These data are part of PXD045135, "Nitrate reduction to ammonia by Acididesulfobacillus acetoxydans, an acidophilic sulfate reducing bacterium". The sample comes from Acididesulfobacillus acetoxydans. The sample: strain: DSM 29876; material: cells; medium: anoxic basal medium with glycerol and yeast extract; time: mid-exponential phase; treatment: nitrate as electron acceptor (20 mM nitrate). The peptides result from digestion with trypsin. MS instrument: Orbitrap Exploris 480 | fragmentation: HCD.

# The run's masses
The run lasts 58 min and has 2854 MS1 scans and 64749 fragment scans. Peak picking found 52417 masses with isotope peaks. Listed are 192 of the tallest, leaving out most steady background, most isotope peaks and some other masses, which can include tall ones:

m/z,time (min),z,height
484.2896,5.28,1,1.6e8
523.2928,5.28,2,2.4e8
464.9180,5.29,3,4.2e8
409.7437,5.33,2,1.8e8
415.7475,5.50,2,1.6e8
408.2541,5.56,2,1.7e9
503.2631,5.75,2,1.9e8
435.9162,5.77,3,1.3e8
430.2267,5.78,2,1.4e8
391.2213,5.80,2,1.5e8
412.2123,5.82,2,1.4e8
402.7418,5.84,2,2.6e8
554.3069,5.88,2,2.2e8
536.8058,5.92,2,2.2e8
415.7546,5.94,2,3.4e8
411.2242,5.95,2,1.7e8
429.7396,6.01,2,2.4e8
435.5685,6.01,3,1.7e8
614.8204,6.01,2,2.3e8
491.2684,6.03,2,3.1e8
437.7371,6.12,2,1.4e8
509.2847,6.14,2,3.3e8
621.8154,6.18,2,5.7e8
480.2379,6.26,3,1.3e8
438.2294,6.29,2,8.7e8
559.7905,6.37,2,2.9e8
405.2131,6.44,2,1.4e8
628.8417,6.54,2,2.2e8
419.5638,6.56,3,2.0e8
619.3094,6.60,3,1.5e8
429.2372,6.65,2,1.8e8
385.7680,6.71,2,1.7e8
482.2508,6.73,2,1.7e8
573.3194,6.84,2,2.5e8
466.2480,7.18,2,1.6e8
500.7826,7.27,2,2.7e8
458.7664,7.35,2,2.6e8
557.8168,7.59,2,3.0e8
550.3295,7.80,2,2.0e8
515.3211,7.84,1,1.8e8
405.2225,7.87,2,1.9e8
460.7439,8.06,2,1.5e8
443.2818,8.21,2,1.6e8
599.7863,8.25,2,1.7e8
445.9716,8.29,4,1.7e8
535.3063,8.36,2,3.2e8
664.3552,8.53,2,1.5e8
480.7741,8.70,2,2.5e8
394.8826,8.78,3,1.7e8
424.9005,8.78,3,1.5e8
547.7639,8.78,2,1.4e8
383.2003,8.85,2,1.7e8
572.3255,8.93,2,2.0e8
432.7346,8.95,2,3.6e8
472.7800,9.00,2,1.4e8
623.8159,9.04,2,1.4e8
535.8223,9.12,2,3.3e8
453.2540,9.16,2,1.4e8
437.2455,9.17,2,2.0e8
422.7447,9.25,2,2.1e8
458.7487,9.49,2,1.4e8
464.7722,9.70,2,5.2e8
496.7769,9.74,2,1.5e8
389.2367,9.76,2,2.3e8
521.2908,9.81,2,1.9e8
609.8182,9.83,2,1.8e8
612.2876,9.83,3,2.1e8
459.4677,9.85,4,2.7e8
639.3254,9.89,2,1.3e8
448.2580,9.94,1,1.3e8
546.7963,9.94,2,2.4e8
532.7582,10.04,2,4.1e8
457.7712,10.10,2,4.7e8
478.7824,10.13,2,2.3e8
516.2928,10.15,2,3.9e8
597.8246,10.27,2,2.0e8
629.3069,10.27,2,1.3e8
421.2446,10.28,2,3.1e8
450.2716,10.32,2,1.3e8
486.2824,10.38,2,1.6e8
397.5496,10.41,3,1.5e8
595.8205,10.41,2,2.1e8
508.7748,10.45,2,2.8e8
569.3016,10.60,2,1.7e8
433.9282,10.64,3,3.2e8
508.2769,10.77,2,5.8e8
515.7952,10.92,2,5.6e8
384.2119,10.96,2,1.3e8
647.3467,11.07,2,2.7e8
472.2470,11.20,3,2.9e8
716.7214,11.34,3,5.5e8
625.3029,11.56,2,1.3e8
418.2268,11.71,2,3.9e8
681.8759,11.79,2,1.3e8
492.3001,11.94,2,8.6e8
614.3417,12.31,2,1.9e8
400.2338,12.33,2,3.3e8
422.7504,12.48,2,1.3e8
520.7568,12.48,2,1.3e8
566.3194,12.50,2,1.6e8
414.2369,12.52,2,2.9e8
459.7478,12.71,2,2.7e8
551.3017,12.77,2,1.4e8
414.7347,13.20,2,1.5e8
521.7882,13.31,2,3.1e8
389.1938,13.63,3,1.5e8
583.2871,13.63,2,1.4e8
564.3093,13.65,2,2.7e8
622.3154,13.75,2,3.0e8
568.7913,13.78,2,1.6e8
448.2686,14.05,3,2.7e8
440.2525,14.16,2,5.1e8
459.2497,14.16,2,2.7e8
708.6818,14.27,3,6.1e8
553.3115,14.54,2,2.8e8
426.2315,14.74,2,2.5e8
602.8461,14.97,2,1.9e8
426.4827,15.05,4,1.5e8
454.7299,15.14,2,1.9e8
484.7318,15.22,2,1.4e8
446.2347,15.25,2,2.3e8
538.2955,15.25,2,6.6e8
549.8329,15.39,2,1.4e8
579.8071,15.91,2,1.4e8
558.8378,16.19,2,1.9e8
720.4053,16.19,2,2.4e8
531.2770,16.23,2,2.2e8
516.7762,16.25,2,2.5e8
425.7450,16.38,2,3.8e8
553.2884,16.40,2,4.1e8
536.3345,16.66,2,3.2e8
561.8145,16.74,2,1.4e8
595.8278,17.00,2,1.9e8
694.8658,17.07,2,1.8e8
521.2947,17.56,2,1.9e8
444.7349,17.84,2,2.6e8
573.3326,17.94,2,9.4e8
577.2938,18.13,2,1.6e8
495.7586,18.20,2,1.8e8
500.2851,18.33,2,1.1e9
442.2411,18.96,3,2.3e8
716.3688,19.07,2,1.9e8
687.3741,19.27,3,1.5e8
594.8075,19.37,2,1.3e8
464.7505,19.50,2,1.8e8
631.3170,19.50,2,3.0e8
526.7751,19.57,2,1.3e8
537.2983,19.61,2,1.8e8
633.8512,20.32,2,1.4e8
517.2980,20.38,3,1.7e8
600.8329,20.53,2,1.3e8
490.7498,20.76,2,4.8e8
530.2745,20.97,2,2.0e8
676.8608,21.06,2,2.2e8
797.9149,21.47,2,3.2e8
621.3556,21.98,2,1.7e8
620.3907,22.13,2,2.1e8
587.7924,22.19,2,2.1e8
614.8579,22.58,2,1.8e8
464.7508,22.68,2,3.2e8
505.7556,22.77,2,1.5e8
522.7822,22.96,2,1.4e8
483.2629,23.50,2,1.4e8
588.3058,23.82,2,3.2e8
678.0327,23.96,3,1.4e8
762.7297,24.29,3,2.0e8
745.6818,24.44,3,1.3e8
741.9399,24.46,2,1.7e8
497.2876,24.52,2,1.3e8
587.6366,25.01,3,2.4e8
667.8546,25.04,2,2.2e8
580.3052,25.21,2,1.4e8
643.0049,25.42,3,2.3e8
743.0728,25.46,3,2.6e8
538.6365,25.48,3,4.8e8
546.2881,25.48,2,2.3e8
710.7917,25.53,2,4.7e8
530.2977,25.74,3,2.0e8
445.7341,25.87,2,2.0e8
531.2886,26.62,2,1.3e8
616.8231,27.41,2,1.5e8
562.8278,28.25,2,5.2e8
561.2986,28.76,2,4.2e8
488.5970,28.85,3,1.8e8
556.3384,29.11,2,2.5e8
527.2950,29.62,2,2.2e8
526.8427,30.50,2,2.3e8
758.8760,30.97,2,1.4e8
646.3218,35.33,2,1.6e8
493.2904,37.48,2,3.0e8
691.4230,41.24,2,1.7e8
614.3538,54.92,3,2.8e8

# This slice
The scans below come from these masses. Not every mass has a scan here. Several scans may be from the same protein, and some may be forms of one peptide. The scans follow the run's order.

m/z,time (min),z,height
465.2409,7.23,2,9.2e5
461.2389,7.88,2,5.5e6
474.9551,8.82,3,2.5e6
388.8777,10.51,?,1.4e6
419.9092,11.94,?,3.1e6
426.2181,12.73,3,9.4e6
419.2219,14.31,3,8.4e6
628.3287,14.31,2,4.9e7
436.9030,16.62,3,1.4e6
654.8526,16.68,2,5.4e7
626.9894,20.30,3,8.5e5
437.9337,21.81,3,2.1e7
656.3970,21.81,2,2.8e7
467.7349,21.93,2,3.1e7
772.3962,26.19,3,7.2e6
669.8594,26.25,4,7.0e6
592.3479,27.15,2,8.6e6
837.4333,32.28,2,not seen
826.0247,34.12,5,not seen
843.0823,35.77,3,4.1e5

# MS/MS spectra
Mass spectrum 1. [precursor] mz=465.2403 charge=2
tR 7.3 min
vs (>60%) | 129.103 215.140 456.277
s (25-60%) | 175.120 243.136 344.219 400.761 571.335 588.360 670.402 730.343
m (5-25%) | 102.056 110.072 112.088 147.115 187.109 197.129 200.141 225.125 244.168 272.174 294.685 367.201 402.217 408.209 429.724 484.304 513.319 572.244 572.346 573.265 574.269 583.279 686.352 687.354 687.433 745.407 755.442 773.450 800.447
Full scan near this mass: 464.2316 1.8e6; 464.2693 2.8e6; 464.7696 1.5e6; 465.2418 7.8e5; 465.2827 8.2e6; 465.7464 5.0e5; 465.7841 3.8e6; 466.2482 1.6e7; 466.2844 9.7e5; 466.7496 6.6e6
Peak labels: 147.115 [y1 +K], 367.201 [y3 +YG], 583.279 [y5 +SE], 730.343 [y6 +F], 429.724 [y7 2+ +K], 200.141 [b2 +AK], 129.103 [y1-H2O], 187.109 [y2-NH3], 102.056 [imm(E)]
Rank 1: AKFSEYGK
ID confidence: probable
Protein: 2-isopropylmalate synthase 2 (DEACI_2848, A0A8S0VXX2)

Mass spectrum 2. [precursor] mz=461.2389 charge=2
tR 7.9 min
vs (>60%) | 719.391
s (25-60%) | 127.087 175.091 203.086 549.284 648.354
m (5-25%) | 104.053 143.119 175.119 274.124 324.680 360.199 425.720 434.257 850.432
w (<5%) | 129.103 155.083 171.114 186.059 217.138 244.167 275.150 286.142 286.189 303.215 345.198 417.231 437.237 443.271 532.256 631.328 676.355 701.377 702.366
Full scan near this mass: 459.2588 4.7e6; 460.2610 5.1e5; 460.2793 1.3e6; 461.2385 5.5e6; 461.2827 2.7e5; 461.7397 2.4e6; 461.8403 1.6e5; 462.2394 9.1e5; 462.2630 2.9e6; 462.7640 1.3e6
Peak labels: 175.119 [y1 +R], 303.215 [y2 +K], 434.257 [y3 +M], 549.284 [y4 +D], 648.354 [y5 +V], 324.680 [y5 2+], 719.391 [y6 +A], 360.199 [y6 2+], 850.432 [y7 +M], 425.720 [y7 2+], 203.086 [b2 +AM], 274.124 [b3 +A], 286.189 [y2-NH3], 417.231 [y3-NH3], 532.256 [y4-NH3], 631.328 [y5-NH3], 701.377 [y6-H2O], 702.366 [y6-NH3], 175.091 [a2], 143.119 [internal-AV-CO], 171.114 [internal-AV], 286.142 [internal-AVD], 104.053 [imm(M)]
Rank 1: AMAVDMKR
ID confidence: secure
Protein: 2-isopropylmalate synthase 2 (DEACI_2848, A0A8S0VXX2)

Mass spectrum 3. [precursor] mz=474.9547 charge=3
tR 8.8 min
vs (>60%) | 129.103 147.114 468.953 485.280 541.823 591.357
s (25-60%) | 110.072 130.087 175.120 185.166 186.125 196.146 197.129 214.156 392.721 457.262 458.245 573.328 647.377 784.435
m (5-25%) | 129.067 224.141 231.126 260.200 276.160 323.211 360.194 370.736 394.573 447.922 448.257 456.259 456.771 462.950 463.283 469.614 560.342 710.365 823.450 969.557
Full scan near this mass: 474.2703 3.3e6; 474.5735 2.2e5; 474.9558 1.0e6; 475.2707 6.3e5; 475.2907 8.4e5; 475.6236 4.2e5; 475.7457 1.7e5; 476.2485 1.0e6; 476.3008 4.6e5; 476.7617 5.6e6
Peak labels: 147.114 [y1 +K], 260.200 [y2 +I], 560.342 [y6], 647.377 [y7 +S], 784.435 [y8 +H], 392.721 [y8 2+], 456.771 [y9 2+ +K], 969.557 [y10 +G], 485.280 [y10 2+], 541.823 [y11 2+ +I], 591.357 [y12 2+ +V], 394.573 [y12 3+], 129.103 [y1-H2O], 130.087 [y1-NH3], 448.257 [y9-NH3 2+], 224.141 [b2-H2O], 323.211 [b3-H2O], 573.328 [b12-H2O 2+], 214.156 [a2], 468.953 [precursor-H2O 3+], 186.125 [internal-GK], 110.072 [imm(H)]
Rank 1: QIVIGKHSGTAAIK
ID confidence: secure
Protein: 2-isopropylmalate synthase 2 (DEACI_2848, A0A8S0VXX2)

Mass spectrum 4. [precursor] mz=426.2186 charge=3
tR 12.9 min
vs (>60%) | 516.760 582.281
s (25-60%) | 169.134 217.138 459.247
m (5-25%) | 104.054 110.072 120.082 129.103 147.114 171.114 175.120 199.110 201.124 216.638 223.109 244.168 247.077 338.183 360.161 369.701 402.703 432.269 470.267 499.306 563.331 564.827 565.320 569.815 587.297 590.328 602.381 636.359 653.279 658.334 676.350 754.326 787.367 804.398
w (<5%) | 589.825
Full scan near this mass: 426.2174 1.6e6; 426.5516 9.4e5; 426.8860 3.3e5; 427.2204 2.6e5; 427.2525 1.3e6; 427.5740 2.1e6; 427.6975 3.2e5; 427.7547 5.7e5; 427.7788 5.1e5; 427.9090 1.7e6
Peak labels: 175.120 [y1 +R], 432.269 [y3 +TR], 216.638 [y3 2+], 338.183 [y6 2+ +AGD], 804.398 [y7 +E], 402.703 [y7 2+], 459.247 [y8 2+ +I], 516.760 [y9 2+ +D], 582.281 [y10 2+ +M], 360.161 [b3 +IMD], 587.297 [y5-NH3], 658.334 [y6-NH3], 787.367 [y7-NH3], 217.138 [a2], 247.077 [internal-MD], 104.054 [imm(M)]
Rank 1: IMDIEAGDTRR
ID confidence: secure
Protein: Ferredoxin (DEACI_1551, A0A8S0W3F2)

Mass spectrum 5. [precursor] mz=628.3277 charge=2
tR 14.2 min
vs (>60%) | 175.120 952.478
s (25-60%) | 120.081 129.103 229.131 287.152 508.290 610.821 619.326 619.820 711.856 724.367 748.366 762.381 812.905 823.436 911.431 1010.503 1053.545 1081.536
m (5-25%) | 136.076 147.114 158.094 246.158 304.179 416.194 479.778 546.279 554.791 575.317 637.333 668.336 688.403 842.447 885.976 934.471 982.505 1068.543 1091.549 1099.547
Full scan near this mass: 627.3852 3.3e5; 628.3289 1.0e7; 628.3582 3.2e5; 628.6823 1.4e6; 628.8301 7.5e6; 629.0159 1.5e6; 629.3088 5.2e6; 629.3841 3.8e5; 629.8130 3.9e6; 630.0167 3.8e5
Peak labels: 175.120 [y1 +R], 246.158 [y2 +A], 508.290 [y4 +YV], 637.333 [y5 +E], 724.367 [y6 +S], 823.436 [y7 +V], 952.478 [y8 +E], 554.791 [y9 2+ +R], 304.179 [b2 +FR], 619.326 [b5 +EVS], 748.366 [b6 +E], 911.431 [b7 +Y], 1010.503 [b8 +V], 1081.536 [b9 +A], 158.094 [y1-NH3], 229.131 [y2-NH3], 934.471 [y8-H2O], 1091.549 [y9-NH3], 546.279 [y9-NH3 2+], 287.152 [b2-NH3], 416.194 [b3-NH3], 982.505 [a8], 1053.545 [a9], 619.820 [precursor-NH3 2+], 120.081 [imm(F)], 136.076 [imm(Y)]
Rank 1: FREVSEYVAR
ID confidence: secure
Protein: 2-isopropylmalate synthase 2 (DEACI_2848, A0A8S0VXX2)
Probably mixed in: LAEVRGESPEKIASQAAK [z=3] - 147.114 [y1], 575.317 [y6], 688.403 [y7], 842.447 [b8], 1068.543 [b10]

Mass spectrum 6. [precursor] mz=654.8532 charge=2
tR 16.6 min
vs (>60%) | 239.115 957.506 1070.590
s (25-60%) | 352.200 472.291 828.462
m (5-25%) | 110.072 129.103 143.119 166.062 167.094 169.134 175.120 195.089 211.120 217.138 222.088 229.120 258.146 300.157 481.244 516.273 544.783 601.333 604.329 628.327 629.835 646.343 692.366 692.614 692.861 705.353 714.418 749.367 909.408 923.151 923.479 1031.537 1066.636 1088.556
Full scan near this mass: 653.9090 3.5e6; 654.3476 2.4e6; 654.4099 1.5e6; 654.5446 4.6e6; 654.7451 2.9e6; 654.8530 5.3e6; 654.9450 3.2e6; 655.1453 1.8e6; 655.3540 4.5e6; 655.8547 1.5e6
Peak labels: 175.120 [y1 +R], 472.291 [y4 +PLS], 601.333 [y5 +E], 714.418 [y6 +L], 828.462 [y7 +N], 957.506 [y8 +E], 1070.590 [y9 +L], 604.329 [y10 2+ +H], 239.115 [b2 +TH], 352.200 [b3 +L], 481.244 [b4 +E], 211.120 [a2], 646.343 [precursor-NH3 2+], 110.072 [imm(H)]
Rank 1: THLENLEPLSR
ID confidence: secure
Protein: Ferredoxin (DEACI_1551, A0A8S0W3F2)
Probably mixed in: SGIIMPDTAKEKPQEGEVVAVGPGKMEKGER [z=5] - 258.146 [b3], 749.367 [y6], 1031.537 [y9], 1088.556 [y10]

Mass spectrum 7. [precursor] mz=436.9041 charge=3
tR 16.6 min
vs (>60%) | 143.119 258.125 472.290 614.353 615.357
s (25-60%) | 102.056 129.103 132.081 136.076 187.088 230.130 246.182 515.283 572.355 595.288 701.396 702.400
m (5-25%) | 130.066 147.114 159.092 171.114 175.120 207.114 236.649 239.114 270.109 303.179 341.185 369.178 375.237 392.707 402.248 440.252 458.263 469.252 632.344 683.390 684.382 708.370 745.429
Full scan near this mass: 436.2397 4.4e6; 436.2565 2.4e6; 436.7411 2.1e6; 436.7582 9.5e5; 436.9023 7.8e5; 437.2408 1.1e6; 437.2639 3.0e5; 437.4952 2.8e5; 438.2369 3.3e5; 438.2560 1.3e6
Same neutral mass as scan 6, at another charge and at about the same time. Shared peaks include scan 6's b2, y1 and y4.
Peak labels: 175.120 [y1 +R], 375.237 [y3 +LS], 472.290 [y4 +P], 236.649 [y4 2+], 239.114 [b2 +TH], 595.288 [b5 +LEN], 708.370 [b6 +L], 102.056 [imm(E)]
Rank 1: THLENLEPLSR
ID confidence: probable
Protein: Ferredoxin (DEACI_1551, A0A8S0W3F2)

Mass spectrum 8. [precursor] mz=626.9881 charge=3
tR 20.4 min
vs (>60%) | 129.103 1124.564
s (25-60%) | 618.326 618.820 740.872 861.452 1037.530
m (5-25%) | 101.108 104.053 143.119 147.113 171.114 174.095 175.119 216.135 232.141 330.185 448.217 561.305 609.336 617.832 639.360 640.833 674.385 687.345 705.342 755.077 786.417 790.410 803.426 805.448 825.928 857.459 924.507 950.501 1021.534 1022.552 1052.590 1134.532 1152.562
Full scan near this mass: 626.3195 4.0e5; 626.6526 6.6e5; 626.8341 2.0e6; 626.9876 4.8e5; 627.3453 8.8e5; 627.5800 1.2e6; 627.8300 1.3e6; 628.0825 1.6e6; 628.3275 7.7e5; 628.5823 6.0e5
Peak labels: 175.119 [y1 +R], 1021.534 [y8], 674.385 [y12 2+], 857.459 [y7-NH3], 101.108 [imm(K)]
Rank 1: DGEQTAGVVFSNQEKLR as its M+1 isotope
ID confidence: uncertain
Protein: 2-isopropylmalate synthase 2 (DEACI_2848, A0A8S0VXX2), if the peptide is right

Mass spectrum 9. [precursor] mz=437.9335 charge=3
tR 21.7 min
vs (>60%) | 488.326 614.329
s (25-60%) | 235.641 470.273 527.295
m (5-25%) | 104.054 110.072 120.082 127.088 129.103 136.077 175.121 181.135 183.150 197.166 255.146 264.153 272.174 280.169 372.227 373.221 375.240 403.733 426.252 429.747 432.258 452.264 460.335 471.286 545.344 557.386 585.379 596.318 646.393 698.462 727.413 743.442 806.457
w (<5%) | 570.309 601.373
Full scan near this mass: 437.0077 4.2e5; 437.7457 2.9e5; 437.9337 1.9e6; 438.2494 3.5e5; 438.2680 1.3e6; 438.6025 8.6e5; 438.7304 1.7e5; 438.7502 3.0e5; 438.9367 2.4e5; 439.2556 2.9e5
Peak labels: 175.121 [y1 +R], 272.174 [y2 +P], 373.221 [y3 +T], 470.273 [y4 +P], 235.641 [y4 2+], 527.295 [y5 +G], 264.153 [y5 2+], 614.329 [y6 +S], 727.413 [y7 +L], 375.240 [b3 +KVF], 488.326 [b4 +L], 585.379 [b5 +P], 698.462 [b6 +L], 255.146 [y2-NH3], 452.264 [y4-H2O], 596.318 [y6-H2O], 806.457 [y8-H2O], 403.733 [y8-H2O 2+], 557.386 [a5], 432.258 [precursor-NH3 3+], 120.082 [imm(F)]
Rank 1: KVFLPLSGPTPR
ID confidence: secure
Protein: Ferredoxin (DEACI_1551, A0A8S0W3F2)

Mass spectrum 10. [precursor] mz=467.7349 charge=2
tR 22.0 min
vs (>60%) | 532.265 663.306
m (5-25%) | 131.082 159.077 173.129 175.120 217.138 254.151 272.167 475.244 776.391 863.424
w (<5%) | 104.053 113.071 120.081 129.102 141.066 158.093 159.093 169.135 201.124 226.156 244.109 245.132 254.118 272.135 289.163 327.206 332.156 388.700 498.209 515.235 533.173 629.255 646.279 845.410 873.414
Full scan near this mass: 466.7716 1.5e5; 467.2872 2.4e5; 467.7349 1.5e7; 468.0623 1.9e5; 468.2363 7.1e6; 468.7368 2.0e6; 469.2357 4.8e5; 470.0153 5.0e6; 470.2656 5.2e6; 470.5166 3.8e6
Peak labels: 175.120 [y1 +R], 289.163 [y2 +N], 475.244 [y3 +W], 532.265 [y4 +G], 663.306 [y5 +M], 332.156 [y5 2+], 776.391 [y6 +I], 388.700 [y6 2+], 863.424 [y7 +S], 159.077 [b2 +AS], 158.093 [y1-NH3], 272.135 [y2-NH3], 515.235 [y4-NH3], 646.279 [y5-NH3], 845.410 [y7-H2O], 141.066 [b2-H2O], 254.151 [b3-H2O], 131.082 [a2], 173.129 [internal-SI-CO], 201.124 [internal-SI], 217.138 [internal-IM-CO], 244.109 [internal-GW], 245.132 [internal-IM], 104.053 [imm(M)], 159.093 [imm(W)]
Rank 1: ASIMGWNR
ID confidence: secure
Protein: 2-isopropylmalate synthase 2 (DEACI_2848, A0A8S0VXX2)

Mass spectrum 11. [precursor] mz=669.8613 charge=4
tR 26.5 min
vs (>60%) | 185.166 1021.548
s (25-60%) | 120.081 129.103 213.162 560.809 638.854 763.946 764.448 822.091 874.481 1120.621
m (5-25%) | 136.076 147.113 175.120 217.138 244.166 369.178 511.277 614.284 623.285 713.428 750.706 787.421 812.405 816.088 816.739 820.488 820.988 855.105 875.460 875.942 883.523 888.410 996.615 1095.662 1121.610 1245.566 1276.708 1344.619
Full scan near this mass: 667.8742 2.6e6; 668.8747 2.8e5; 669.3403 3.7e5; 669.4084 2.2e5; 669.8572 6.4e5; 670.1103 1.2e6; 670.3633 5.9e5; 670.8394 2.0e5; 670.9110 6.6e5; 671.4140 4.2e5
Peak labels: 175.120 [y1 +R], 874.481 [y7], 1021.548 [y8 +F], 511.277 [y8 2+], 1120.621 [y9 +V], 560.809 [y9 2+], 1276.708 [y11 +GV], 638.854 [y11 2+], 822.091 [y22 3+], 855.105 [y23 3+ +V], 213.162 [b2 +IV], 185.166 [a2], 120.081 [imm(F)]
Rank 1: IVDTTLRDGEQTAGVVFSNQEKLR
ID confidence: probable
Protein: 2-isopropylmalate synthase 2 (DEACI_2848, A0A8S0VXX2)

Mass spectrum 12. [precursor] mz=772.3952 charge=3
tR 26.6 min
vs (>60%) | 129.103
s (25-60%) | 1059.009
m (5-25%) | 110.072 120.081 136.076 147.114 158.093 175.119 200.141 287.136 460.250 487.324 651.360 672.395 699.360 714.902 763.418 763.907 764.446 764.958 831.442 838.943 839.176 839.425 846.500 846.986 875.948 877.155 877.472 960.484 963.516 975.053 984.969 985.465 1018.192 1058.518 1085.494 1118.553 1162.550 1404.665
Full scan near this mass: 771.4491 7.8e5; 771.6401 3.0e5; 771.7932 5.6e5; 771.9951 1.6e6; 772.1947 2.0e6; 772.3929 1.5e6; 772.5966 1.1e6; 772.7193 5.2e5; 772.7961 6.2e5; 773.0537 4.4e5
Peak labels: 147.114 [y1 +K], 831.442 [y7], 960.484 [y8 +E], 1162.550 [y10 +SD], 1404.665 [y12 +EI], 984.969 [y17 2+], 1058.518 [y18 2+ +F], 200.141 [b2 +AK], 129.103 [y1-H2O], 120.081 [imm(F)], 136.076 [imm(Y)], 985.465 [y17 2+ isotope]
Rank 1: AKFSEYGKEISDEEAEELLK
ID confidence: probable
Protein: 2-isopropylmalate synthase 2 (DEACI_2848, A0A8S0VXX2)

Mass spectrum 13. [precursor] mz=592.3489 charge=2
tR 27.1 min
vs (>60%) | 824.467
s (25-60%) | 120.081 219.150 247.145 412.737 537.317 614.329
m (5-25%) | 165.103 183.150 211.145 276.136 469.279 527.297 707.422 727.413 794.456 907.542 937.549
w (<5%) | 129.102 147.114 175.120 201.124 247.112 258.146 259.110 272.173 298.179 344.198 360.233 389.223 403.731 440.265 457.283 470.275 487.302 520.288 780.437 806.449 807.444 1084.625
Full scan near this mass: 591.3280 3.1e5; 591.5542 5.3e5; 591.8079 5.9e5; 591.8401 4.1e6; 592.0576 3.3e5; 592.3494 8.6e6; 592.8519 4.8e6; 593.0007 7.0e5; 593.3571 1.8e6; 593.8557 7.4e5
Relative to scan 9, the neutral mass is about 128.10 Da lighter. Recurring here: that scan's y1, y2, y4, y5, y6 and y7. Shifted by that mass: scan 9's b3 to 247.145 (b2 here), b4 to 360.233 (b3 here), b5 to 457.283 (b4 here).
Peak labels: 175.120 [y1 +R], 272.173 [y2 +P], 470.275 [y4 +PT], 527.297 [y5 +G], 614.329 [y6 +S], 727.413 [y7 +L], 824.467 [y8 +P], 412.737 [y8 2+], 937.549 [y9 +L], 469.279 [y9 2+], 1084.625 [y10 +F], 247.145 [b2 +VF], 360.233 [b3 +L], 457.283 [b4 +P], 806.449 [y8-H2O], 807.444 [y8-NH3], 403.731 [y8-H2O 2+], 219.150 [a2], 183.150 [internal-LP-CO], 201.124 [internal-LS], 211.145 [internal-LP], 258.146 [internal-LSG], 298.179 [internal-PLS], 120.081 [imm(F)]
Rank 1: VFLPLSGPTPR
ID confidence: secure
Protein: Ferredoxin (DEACI_1551, A0A8S0W3F2)
Probably mixed in: FQLSGIPPAPR [z=2] - 276.136 [b2], 389.223 [b3], 440.265 [y4], 537.317 [y5], 707.422 [y7], 794.456 [y8], 907.542 [y9]

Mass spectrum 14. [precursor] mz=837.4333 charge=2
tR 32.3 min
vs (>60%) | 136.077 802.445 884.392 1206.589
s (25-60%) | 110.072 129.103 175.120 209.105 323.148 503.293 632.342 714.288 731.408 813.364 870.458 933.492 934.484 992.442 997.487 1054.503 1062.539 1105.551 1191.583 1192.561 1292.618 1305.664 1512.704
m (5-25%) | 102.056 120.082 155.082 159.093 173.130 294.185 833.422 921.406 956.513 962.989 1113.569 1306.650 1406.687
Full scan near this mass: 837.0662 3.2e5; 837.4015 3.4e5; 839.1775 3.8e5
Peak labels: 175.120 [y1 +R], 921.406 [y7], 992.442 [y8 +A], 1105.551 [y9 +L], 1206.589 [y10 +T], 1305.664 [y11 +V], 1406.687 [y12 +T], 155.082 [b2 +GP], 102.056 [imm(E)], 159.093 [imm(W)]
Rank 1: GPLTVTLAETENSWR
ID confidence: secure
Protein: Ferredoxin (DEACI_1551, A0A8S0W3F2)
Probably mixed in: AHNFDEVALGYTEEMAVEEAKR [z=3] - 209.105 [b2], 323.148 [b3], 503.293 [y4], 632.342 [y5], 714.288 [b6], 731.408 [y6], 802.445 [y7], 884.392 [b8], 933.492 [y8], 1054.503 [b10], 1292.618 [y11], 1512.704 [y13]

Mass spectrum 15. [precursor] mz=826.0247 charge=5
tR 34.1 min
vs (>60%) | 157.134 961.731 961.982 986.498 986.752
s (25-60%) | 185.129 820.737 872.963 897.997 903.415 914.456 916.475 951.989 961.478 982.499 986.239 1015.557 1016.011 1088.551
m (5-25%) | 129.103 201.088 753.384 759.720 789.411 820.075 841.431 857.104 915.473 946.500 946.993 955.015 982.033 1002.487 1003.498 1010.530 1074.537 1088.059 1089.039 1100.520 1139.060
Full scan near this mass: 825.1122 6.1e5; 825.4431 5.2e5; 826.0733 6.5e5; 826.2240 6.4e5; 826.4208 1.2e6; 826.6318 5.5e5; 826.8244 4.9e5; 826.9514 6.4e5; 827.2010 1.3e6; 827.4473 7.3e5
Peak labels: 914.456 [y8], 841.431 [y14 2+], 946.500 [y16 2+ +PL], 1003.498 [y17 2+ +N], 1074.537 [y29 3+], 185.129 [b2 +AI], 157.134 [a2]
Rank 1: AIVGTNMFAHESGIHADGALKNPLTYEVFKPEDVGLER
ID confidence: uncertain
Protein: 2-isopropylmalate synthase 2 (DEACI_2848, A0A8S0VXX2), if the peptide is right

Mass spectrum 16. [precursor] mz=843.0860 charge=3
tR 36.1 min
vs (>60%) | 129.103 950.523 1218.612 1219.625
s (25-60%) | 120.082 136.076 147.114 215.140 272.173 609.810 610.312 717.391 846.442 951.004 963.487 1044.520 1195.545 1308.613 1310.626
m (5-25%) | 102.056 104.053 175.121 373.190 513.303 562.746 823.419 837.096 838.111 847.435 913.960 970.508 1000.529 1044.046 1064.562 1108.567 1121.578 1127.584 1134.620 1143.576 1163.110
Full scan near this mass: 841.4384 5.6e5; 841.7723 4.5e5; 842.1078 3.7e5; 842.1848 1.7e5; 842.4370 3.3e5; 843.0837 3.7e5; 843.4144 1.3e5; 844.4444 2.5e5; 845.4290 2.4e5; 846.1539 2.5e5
Peak labels: no assignments
Rank 1: none found

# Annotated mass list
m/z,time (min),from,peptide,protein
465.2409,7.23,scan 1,AKFSEYGK,2-isopropylmalate synthase 2 (A0A8S0VXX2)
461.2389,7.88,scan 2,AMAVDMKR,2-isopropylmalate synthase 2 (A0A8S0VXX2)
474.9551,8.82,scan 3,QIVIGKHSGTAAIK,2-isopropylmalate synthase 2 (A0A8S0VXX2)
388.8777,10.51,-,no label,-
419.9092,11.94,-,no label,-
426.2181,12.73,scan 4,IMDIEAGDTRR,Ferredoxin (A0A8S0W3F2)
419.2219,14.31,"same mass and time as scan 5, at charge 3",FREVSEYVAR,2-isopropylmalate synthase 2 (A0A8S0VXX2)
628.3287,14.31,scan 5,FREVSEYVAR,2-isopropylmalate synthase 2 (A0A8S0VXX2)
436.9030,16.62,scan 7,THLENLEPLSR,Ferredoxin (A0A8S0W3F2)
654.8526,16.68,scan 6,THLENLEPLSR,Ferredoxin (A0A8S0W3F2)
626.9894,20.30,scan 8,DGEQTAGVVFSNQEKLR as its M+1 isotope (uncertain),"2-isopropylmalate synthase 2 (A0A8S0VXX2), if the peptide is right"
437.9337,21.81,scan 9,KVFLPLSGPTPR,Ferredoxin (A0A8S0W3F2)
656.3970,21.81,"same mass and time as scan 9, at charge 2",KVFLPLSGPTPR,Ferredoxin (A0A8S0W3F2)
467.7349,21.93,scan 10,ASIMGWNR,2-isopropylmalate synthase 2 (A0A8S0VXX2)
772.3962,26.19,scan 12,AKFSEYGKEISDEEAEELLK,2-isopropylmalate synthase 2 (A0A8S0VXX2)
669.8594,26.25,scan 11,IVDTTLRDGEQTAGVVFSNQEKLR,2-isopropylmalate synthase 2 (A0A8S0VXX2)
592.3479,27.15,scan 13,VFLPLSGPTPR,Ferredoxin (A0A8S0W3F2)
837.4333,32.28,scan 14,GPLTVTLAETENSWR,Ferredoxin (A0A8S0W3F2)
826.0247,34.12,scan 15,AIVGTNMFAHESGIHADGALKNPLTYEVFKPEDVGLER (uncertain),"2-isopropylmalate synthase 2 (A0A8S0VXX2), if the peptide is right"
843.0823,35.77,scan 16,no label,-

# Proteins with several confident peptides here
- Scans 1, 2, 3, 5, 10, 11 and 12: 7 peptides of 2-isopropylmalate synthase 2 (DEACI_2848, A0A8S0VXX2). These scans cover residues 41-64, 102-109, 289-298, 347-380 and 384-391 of its 409 residues. Scans 8 and 15 may belong here too.
- Scans 4, 6, 7, 9, 13 and 14: 5 peptides of Ferredoxin (DEACI_1551, A0A8S0W3F2). These scans cover residues 17-39 and 80-105 of its 533 residues.